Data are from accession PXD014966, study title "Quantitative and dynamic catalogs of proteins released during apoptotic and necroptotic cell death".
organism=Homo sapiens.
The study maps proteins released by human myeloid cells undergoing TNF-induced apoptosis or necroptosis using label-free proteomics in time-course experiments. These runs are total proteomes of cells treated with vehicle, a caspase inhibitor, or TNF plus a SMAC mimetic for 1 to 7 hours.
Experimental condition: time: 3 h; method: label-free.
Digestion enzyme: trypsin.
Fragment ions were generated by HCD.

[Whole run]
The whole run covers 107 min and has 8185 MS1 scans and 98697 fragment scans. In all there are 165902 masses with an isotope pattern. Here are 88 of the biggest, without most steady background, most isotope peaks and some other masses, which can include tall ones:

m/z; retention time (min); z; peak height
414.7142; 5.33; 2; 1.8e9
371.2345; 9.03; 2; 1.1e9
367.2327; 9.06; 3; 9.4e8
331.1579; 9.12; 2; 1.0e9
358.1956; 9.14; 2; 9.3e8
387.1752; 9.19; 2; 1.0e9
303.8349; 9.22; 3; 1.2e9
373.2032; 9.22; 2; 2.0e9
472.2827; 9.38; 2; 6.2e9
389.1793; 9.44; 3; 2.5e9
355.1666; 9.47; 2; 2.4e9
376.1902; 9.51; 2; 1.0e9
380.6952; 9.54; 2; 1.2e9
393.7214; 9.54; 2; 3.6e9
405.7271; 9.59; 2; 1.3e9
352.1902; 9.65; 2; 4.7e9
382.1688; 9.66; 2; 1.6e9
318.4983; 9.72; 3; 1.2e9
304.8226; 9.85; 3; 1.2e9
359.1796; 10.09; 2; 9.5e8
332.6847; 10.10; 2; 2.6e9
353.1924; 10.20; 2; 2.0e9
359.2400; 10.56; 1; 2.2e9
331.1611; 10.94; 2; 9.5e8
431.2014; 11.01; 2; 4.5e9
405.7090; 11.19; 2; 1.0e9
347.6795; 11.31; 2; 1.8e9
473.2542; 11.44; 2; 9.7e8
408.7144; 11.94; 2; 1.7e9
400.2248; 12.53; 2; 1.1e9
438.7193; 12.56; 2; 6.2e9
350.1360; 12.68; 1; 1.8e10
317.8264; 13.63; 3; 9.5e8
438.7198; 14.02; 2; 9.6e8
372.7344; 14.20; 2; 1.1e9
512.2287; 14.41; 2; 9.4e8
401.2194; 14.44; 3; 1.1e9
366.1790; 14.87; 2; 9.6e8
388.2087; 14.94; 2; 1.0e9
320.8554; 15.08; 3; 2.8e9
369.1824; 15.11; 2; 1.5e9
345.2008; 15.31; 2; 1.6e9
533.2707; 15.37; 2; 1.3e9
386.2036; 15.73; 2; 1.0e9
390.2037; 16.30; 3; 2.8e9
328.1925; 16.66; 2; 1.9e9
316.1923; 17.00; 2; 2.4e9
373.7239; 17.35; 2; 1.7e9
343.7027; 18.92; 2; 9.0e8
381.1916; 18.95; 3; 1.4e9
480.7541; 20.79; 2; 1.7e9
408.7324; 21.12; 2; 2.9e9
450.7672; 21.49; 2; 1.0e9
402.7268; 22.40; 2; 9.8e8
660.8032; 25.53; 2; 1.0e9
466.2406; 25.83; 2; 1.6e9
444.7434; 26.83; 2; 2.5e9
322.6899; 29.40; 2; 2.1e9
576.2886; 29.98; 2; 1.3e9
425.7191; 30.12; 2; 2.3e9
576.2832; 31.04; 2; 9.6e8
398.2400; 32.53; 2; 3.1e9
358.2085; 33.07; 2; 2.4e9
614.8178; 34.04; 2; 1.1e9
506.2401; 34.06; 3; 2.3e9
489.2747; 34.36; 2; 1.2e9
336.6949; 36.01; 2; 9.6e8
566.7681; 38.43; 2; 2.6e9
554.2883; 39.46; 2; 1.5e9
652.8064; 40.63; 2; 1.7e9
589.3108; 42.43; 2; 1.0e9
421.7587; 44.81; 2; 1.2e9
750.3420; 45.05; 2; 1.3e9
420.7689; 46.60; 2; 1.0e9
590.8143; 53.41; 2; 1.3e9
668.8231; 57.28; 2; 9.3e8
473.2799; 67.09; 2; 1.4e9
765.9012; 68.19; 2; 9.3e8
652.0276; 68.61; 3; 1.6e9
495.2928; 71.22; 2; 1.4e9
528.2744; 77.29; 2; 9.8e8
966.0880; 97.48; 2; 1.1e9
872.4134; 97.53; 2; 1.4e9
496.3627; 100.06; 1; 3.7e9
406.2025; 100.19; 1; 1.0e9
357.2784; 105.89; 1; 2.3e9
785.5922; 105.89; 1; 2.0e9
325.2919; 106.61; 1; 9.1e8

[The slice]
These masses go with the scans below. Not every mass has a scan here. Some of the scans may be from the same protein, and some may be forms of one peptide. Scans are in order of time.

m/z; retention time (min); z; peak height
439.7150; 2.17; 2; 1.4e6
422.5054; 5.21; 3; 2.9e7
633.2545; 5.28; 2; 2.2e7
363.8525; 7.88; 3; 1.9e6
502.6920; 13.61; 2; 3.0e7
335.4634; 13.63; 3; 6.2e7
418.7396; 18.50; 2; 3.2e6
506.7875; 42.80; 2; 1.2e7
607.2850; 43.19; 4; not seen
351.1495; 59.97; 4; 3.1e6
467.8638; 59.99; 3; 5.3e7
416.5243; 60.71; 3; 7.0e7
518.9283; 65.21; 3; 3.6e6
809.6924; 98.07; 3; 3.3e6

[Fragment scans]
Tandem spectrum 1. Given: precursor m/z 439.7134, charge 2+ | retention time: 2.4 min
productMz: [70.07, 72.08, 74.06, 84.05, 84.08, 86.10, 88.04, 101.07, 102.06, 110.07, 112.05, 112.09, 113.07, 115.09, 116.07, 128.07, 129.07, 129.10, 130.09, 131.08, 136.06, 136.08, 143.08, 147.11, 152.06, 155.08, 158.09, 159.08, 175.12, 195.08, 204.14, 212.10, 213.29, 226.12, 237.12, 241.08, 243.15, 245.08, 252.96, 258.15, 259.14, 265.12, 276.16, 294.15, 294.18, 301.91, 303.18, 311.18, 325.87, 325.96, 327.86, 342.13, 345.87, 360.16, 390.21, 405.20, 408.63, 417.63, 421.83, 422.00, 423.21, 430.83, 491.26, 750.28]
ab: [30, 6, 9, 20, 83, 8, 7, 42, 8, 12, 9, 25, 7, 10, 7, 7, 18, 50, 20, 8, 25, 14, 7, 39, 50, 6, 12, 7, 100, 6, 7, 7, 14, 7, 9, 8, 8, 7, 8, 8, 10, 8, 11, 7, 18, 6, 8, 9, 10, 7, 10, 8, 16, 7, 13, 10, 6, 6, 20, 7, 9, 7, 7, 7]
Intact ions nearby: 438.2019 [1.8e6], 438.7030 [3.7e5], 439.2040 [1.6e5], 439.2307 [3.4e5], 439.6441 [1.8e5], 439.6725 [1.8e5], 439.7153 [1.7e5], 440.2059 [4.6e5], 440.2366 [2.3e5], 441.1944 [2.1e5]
Fragment assignments: no ion series assigned
First choice: no peptide assigned

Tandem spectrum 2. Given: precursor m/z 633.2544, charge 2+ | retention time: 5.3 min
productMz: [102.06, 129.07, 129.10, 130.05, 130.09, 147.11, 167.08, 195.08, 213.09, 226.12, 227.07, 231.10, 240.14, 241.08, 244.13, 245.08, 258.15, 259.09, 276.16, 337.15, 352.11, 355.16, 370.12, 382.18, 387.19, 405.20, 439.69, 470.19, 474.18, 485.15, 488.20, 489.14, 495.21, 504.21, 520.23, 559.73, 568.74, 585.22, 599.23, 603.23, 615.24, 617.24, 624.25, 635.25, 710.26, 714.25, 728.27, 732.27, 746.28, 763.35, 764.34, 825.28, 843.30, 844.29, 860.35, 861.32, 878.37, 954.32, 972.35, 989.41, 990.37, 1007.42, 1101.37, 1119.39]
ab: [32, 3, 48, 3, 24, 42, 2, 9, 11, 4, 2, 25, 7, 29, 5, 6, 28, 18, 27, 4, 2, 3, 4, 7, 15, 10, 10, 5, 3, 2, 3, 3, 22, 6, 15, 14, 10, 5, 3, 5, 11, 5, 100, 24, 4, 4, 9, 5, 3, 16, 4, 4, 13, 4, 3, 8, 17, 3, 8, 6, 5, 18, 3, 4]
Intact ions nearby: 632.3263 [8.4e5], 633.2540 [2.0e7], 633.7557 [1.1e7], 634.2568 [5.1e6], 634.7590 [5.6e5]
Fragment assignments: 147.11 is y_1 | 276.16 is y_2 | 405.20 is y_3 | 520.23 is y_4 | 635.25 is y_5 | 763.35 is y_6 | 382.18 is y_6++ | 878.37 is y_7 | 439.69 is y_7++ | 1007.42 is y_8 | 504.21 is y_8++ | 568.74 is y_9++ | 259.09 is b_2 | 746.28 is b_6 | 861.32 is b_7 | 1119.39 is b_9 | 129.10 is y_1-H2O | 130.09 is y_1-NH3 | 258.15 is y_2-H2O | 387.19 is y_3-H2O | 617.24 is y_5-H2O | 989.41 is y_8-H2O | 495.21 is y_8-H2O++ | 559.73 is y_9-H2O++ | 241.08 is b_2-H2O | 370.12 is b_3-H2O | 485.15 is b_4-H2O | 728.27 is b_6-H2O | 843.30 is b_7-H2O | 844.29 is b_7-NH3 | 972.35 is b_8-H2O | 1101.37 is b_9-H2O | 102.06 is a_1 | 231.10 is a_2 | 624.25 is precursor-H2O++ | 227.07 is internal-ED-H2O | 244.13 is internal-DK | 245.08 is internal-ED
First choice: EEEDKDDEEK
Match confidence: 99%
Protein: Heat shock protein HSP 90-beta (HSP90AB1, P08238) (or a close relative)

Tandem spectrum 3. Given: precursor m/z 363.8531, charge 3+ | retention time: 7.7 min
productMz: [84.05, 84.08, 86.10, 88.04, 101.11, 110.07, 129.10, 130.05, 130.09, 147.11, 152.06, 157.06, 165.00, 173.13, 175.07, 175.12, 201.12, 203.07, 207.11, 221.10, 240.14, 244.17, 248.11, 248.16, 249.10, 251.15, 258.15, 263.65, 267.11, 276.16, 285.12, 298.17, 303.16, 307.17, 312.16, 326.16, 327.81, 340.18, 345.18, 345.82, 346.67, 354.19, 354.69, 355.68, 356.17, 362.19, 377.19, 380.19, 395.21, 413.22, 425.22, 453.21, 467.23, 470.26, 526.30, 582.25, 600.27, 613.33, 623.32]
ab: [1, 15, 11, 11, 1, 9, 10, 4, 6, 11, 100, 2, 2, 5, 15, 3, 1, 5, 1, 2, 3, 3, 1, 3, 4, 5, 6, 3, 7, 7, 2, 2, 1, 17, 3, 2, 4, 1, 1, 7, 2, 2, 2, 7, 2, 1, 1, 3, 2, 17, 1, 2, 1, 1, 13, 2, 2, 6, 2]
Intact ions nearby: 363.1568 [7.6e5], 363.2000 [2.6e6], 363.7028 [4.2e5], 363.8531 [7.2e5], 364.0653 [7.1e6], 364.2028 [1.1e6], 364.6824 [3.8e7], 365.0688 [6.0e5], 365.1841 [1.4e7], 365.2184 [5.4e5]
Fragment assignments: 147.11 is y_1 | 276.16 is y_2 | 413.22 is y_3 | 207.11 is y_3++ | 526.30 is y_4 | 263.65 is y_4++ | 613.33 is y_5 | 307.17 is y_5++ | 345.18 is b_3 | 129.10 is y_1-H2O | 130.09 is y_1-NH3 | 258.15 is y_2-H2O | 395.21 is y_3-H2O | 362.19 is internal-LHE-H2O | 380.19 is internal-LHE | 467.23 is internal-SLHE | 84.05 is Imm-E-H2O | 84.08 is Imm-K-NH3 | 86.10 is Imm-L/I | 101.11 is Imm-K | 110.07 is Imm-H
First choice: SKEMSLHEK with an M+1 precursor
Match confidence: 99%
Protein: Transducin-like enhancer protein 1 (TLE1, Q04724)

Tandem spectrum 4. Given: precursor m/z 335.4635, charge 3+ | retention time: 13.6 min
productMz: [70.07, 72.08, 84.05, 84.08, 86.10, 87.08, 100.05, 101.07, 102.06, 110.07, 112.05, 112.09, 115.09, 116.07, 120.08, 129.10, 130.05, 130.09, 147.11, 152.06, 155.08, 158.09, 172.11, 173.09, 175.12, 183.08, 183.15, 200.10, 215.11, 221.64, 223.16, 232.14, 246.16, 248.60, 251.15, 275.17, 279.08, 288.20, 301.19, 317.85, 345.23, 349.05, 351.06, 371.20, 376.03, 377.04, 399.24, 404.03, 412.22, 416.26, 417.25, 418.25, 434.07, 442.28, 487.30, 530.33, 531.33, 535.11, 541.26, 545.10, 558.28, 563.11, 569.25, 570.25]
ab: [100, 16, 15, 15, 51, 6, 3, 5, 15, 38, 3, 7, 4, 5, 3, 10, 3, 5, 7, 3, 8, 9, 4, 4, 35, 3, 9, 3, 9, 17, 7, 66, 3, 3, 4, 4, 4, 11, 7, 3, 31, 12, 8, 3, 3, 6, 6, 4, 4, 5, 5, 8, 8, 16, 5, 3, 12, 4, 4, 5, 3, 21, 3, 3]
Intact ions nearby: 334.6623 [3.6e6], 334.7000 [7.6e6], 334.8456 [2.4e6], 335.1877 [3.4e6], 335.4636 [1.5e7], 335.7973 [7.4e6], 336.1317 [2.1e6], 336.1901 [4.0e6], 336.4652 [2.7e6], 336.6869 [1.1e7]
Fragment assignments: 175.12 is y_1 | 232.14 is y_2 | 345.23 is y_3 | 442.28 is y_4 | 221.64 is y_4++ | 377.04 is b_3 | 434.07 is b_4 | 563.11 is b_5 | 158.09 is y_1-NH3 | 215.11 is y_2-NH3 | 545.10 is b_5-H2O | 349.05 is a_3 | 535.11 is a_5 | 70.07 is Imm-P | 84.05 is Imm-E-H2O | 86.10 is Imm-L/I | 102.06 is Imm-E | 110.07 is Imm-H | 112.09 is Imm-R-NH3
First choice: ADHGEPIGR with an iron(III) ion in place of three protons (+52.911 Da); the site is not settled
Match confidence: 90%
Protein: Heat shock protein HSP 90-beta (HSP90AB1, P08238) (or a close relative)

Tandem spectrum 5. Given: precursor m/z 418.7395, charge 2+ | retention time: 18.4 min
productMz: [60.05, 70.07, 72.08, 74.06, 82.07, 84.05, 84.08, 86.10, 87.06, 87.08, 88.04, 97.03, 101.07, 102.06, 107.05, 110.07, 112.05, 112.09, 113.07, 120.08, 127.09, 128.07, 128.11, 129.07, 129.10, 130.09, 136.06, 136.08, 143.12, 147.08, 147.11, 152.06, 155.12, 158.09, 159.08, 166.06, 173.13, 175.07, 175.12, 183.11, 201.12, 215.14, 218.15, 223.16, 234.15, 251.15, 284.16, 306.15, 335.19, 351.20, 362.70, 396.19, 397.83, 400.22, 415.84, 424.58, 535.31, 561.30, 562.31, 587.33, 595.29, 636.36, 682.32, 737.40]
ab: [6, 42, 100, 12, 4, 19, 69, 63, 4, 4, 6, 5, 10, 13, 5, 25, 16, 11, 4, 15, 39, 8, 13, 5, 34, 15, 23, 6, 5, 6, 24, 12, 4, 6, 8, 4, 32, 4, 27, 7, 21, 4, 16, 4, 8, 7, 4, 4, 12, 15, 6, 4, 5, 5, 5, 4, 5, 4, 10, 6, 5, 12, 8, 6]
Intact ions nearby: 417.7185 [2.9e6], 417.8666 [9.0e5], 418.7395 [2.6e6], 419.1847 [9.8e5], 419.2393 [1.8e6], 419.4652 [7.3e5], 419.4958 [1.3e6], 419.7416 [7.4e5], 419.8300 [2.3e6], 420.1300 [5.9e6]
Fragment assignments: 147.11 is y_1 | 234.15 is y_2 | 335.19 is y_3 | 535.31 is y_5 | 636.36 is y_6 | 737.40 is y_7 | 201.12 is b_2 | 129.10 is y_1-H2O | 130.09 is y_1-NH3 | 183.11 is b_2-H2O | 284.16 is b_3-H2O | 173.13 is a_2 | 60.05 is Imm-S | 72.08 is Imm-V | 74.06 is Imm-T | 84.08 is Imm-K-NH3 | 86.10 is Imm-L/I
First choice: VTTSITSK
Match confidence: 99%
Protein: FYN-binding protein 1 (FYB1, O15117)

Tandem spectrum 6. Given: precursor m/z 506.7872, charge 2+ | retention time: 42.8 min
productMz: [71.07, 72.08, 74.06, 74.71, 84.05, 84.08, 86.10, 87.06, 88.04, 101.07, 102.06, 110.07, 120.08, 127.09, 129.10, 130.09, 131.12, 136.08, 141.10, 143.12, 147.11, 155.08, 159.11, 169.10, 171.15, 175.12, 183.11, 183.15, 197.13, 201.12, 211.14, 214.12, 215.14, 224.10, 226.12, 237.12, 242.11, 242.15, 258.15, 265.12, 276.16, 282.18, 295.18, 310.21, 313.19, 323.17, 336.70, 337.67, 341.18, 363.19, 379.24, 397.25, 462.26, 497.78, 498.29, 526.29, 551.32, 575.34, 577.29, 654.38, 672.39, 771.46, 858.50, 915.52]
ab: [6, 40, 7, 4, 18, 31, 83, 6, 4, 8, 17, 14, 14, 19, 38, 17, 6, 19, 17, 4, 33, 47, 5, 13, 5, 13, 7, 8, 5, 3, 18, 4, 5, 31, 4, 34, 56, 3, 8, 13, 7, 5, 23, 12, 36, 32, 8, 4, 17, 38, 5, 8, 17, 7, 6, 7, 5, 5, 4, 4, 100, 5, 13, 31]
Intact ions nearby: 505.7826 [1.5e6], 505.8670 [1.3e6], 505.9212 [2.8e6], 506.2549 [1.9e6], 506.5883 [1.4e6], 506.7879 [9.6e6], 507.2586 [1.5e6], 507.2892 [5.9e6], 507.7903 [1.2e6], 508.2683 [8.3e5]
Fragment assignments: 147.11 is y_1 | 276.16 is y_2 | 363.19 is y_3 | 462.26 is y_4 | 575.34 is y_5 | 672.39 is y_6 | 336.70 is y_6++ | 771.46 is y_7 | 858.50 is y_8 | 915.52 is y_9 | 155.08 is b_2 | 242.11 is b_3 | 341.18 is b_4 | 551.32 is b_6 | 129.10 is y_1-H2O | 130.09 is y_1-NH3 | 258.15 is y_2-H2O | 654.38 is y_6-H2O | 224.10 is b_3-H2O | 323.17 is b_4-H2O | 127.09 is a_2 | 214.12 is a_3 | 313.19 is a_4 | 497.78 is precursor-H2O++ | 183.15 is internal-PL-CO | 197.13 is internal-VP | 211.14 is internal-PL | 310.21 is internal-VPL | 397.25 is internal-SVPL | 526.29 is internal-PLVSE | 72.08 is Imm-V | 84.05 is Imm-E-H2O | 84.08 is Imm-K-NH3 | 86.10 is Imm-L/I | 102.06 is Imm-E
First choice: PGSVPLVSEK
Match confidence: 99%
Protein: DDB1- and CUL4-associated factor 13 (DCAF13, Q9NV06)

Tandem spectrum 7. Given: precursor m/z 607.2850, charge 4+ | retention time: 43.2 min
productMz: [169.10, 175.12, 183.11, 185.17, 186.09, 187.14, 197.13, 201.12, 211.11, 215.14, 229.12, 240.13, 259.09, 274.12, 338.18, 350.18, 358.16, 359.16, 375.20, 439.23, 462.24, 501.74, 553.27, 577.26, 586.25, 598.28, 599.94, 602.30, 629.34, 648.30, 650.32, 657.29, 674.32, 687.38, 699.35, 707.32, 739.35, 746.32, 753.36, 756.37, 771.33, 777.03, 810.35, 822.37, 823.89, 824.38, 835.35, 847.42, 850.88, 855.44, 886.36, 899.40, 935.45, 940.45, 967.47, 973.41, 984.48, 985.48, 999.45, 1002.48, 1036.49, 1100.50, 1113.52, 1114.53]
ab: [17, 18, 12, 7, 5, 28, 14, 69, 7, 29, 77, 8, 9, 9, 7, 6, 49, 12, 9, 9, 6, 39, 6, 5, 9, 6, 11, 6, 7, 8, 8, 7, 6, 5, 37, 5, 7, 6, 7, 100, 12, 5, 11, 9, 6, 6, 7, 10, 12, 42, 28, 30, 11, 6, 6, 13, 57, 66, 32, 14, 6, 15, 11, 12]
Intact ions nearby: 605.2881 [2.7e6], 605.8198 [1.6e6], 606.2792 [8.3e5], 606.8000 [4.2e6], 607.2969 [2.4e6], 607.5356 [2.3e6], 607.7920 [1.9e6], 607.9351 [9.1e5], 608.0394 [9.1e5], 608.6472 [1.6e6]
Fragment assignments: 375.20 is y_3 | 462.24 is y_4 | 835.35 is y_7 | 850.88 is y_15++ | 899.40 is y_16++ | 599.94 is y_16+++ | 753.36 is y_20+++ | 777.03 is y_21+++ | 169.10 is b_2 | 629.34 is b_6
First choice: PAFGQKPPLSTENSHEDESPMK
Match confidence: 55%
Protein: FYN-binding protein 1 (FYB1, O15117), if the peptide is right

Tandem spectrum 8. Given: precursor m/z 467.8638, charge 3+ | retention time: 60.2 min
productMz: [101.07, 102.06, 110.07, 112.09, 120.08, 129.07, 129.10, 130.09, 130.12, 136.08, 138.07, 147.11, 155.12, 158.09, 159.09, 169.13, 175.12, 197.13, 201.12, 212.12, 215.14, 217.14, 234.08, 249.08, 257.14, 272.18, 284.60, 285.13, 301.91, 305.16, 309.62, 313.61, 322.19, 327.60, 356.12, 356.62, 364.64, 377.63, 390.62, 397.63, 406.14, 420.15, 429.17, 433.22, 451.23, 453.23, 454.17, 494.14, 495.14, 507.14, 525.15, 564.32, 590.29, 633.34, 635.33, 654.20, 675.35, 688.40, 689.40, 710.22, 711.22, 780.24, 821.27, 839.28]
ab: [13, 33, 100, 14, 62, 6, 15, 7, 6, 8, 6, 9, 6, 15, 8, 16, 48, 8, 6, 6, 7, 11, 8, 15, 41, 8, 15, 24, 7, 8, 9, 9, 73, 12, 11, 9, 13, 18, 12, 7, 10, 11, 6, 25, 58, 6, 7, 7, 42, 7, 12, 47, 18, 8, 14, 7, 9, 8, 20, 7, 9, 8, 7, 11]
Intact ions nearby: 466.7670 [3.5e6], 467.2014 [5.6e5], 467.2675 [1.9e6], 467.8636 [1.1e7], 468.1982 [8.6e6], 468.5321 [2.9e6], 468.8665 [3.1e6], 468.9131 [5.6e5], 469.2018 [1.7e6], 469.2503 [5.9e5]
Fragment assignments: 175.12 is y_1 | 322.19 is y_2 | 451.23 is y_3 | 564.32 is y_4 | 285.13 is b_2 | 710.22 is b_6 | 158.09 is y_1-NH3 | 305.16 is y_2-NH3 | 433.22 is y_3-H2O | 675.35 is y_5-NH3 | 453.23 is b_4-H2O | 257.14 is a_2 | 101.07 is Imm-Q | 102.06 is Imm-E | 110.07 is Imm-H | 112.09 is Imm-R-NH3 | 120.08 is Imm-F
First choice: HFSVEGQLEFR plus an iron(III) ion in place of three protons (+52.911 Da), site not determined
Match confidence: 90%
Protein: Heat shock protein HSP 90-beta (HSP90AB1, P08238) (or a close relative)

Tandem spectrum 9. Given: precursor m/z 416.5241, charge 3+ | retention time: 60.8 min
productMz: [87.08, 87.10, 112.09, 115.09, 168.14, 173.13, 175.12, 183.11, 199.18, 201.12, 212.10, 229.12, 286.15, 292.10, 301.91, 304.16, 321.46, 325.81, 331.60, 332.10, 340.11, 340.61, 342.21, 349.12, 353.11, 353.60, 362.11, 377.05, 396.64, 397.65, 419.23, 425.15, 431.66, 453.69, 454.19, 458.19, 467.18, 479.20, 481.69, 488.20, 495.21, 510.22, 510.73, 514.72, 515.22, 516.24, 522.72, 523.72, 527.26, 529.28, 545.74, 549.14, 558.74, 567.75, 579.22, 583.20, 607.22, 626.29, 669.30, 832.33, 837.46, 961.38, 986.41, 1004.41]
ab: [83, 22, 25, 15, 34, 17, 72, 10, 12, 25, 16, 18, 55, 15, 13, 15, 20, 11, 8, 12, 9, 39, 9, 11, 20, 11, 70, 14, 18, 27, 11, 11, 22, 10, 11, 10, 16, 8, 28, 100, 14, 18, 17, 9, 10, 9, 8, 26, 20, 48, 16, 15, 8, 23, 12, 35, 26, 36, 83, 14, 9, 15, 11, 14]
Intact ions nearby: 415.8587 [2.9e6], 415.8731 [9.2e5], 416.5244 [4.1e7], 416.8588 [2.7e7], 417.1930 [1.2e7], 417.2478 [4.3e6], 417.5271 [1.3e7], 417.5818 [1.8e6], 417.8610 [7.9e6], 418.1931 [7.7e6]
Fragment assignments: no ion series assigned
First choice: no confident match

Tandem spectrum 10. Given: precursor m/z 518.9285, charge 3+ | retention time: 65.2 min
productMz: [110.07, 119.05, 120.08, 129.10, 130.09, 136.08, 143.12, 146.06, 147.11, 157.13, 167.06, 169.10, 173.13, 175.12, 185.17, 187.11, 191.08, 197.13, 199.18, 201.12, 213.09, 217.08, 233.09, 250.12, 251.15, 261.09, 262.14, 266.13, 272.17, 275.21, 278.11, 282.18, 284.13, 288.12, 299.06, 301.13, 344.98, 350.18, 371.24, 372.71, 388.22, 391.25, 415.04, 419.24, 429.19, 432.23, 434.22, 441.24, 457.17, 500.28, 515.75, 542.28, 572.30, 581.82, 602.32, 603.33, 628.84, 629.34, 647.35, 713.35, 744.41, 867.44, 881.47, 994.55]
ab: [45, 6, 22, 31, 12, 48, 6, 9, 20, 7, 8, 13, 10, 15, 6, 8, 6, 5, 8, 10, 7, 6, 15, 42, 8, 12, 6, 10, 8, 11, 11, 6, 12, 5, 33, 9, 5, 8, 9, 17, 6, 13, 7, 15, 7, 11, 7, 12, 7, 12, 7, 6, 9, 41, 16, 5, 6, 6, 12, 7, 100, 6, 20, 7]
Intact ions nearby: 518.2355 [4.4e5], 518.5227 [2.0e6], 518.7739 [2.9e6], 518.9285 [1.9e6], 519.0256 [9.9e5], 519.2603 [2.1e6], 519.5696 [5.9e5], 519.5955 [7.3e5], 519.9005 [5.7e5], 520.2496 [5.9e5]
Fragment assignments: 175.12 is y_1 | 272.17 is y_2 | 371.24 is y_3 | 500.28 is y_4 | 647.35 is y_5 | 744.41 is y_6 | 372.71 is y_6++ | 881.47 is y_7 | 441.24 is y_7++ | 994.55 is y_8 | 581.82 is y_10++ | 388.22 is y_10+++ | 278.11 is b_2 | 629.34 is y_5-H2O | 432.23 is y_7-H2O++ | 261.09 is b_2-NH3 | 250.12 is a_2 | 169.10 is internal-PA | 197.13 is internal-VP | 213.09 is internal-DP | 282.18 is internal-PAL | 284.13 is internal-DPA | 419.24 is internal-PALH | 110.07 is Imm-H | 120.08 is Imm-F | 136.08 is Imm-Y
First choice: NYDPALHPFEVPR
Match confidence: 99%
Protein: DDB1- and CUL4-associated factor 13 (DCAF13, Q9NV06)

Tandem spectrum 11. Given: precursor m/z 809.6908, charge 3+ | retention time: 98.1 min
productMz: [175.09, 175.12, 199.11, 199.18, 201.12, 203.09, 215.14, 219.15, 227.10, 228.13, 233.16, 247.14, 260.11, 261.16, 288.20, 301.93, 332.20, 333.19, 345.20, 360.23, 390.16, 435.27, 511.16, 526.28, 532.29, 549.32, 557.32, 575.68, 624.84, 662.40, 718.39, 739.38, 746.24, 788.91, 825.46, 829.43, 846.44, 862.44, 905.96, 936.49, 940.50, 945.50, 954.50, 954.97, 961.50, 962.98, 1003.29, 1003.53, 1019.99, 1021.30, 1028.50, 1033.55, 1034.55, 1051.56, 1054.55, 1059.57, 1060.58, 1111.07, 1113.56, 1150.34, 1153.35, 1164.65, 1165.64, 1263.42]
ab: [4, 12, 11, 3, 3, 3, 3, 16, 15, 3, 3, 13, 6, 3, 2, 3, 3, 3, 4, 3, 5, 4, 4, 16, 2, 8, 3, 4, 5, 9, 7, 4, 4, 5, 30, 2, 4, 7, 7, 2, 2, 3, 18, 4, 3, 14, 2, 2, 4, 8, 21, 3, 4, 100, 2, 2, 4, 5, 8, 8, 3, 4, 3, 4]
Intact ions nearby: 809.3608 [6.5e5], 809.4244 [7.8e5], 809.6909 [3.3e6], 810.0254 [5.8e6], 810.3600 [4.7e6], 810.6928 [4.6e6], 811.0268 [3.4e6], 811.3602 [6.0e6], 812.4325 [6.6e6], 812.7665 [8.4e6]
Fragment assignments: 175.12 is y_1 | 288.20 is y_2 | 435.27 is y_3 | 549.32 is y_4 | 662.40 is y_5 | 825.46 is y_6 | 954.50 is y_7 | 1051.56 is y_8 | 526.28 is y_8++ | 1164.65 is y_9 | 247.14 is b_2 | 360.23 is b_3 | 746.24 is b_6 | 1021.30 is b_8 | 1150.34 is b_9 | 1263.42 is b_10 | 532.29 is y_4-NH3 | 936.49 is y_7-H2O | 1033.55 is y_8-H2O | 1003.29 is b_8-H2O | 219.15 is a_2 | 199.11 is internal-PE-CO | 227.10 is internal-PE | 228.13 is internal-LN | 233.16 is internal-FI-CO | 261.16 is internal-FI | 390.16 is internal-PEY
First choice: VFIMDSC(+57.02)DELIPEYLNFIR plus an iron(III) ion in place of three protons (+52.911 Da), site not determined
Match confidence: 90%
Protein: Heat shock protein HSP 90-beta (HSP90AB1, P08238)

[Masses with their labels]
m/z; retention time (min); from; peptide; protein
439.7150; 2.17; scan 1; unlabelled; -
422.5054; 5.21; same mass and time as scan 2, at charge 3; EEEDKDDEEK; HSP90AB1 (or a close relative)
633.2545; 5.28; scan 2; EEEDKDDEEK; HSP90AB1 (or a close relative)
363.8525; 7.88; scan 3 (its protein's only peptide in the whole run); SKEMSLHEK with an M+1 precursor; TLE1 (rests on one peptide)
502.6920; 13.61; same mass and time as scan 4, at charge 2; ADHGEPIGR, carrying an iron(III) ion in place of three protons (+52.911 Da) at an undetermined site; HSP90AB1 (or a close relative)
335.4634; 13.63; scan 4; ADHGEPIGR, carrying an iron(III) ion in place of three protons (+52.911 Da) at an undetermined site; HSP90AB1 (or a close relative)
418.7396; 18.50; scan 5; VTTSITSK; FYB1
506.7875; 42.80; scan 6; PGSVPLVSEK; DCAF13
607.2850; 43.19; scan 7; PAFGQKPPLSTENSHEDESPMK (uncertain); FYB1, if the peptide is right
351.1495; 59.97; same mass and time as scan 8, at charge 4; HFSVEGQLEFR + an iron(III) ion in place of three protons (+52.911 Da) (site open); HSP90AB1 (or a close relative)
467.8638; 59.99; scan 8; HFSVEGQLEFR with an iron(III) ion in place of three protons (+52.911 Da); the site is not settled; HSP90AB1 (or a close relative)
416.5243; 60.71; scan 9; unlabelled; -
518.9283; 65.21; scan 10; NYDPALHPFEVPR; DCAF13
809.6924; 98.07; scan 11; VFIMDSC(+57.02)DELIPEYLNFIR + an iron(III) ion in place of three protons (+52.911 Da) (site open); HSP90AB1

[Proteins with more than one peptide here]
- Scans 2, 4, 8 and 11: 4 peptides of Heat shock protein HSP 90-beta (HSP90AB1, P08238). These scans cover residues 169-177, 238-247, 320-330 and 360-378 of its 724 residues. 3 of the peptides could also come from a close relative.
- Scans 6 and 10: 2 peptides of DDB1- and CUL4-associated factor 13 (DCAF13, Q9NV06). These scans cover residues 27-39 and 427-436 of its 445 residues.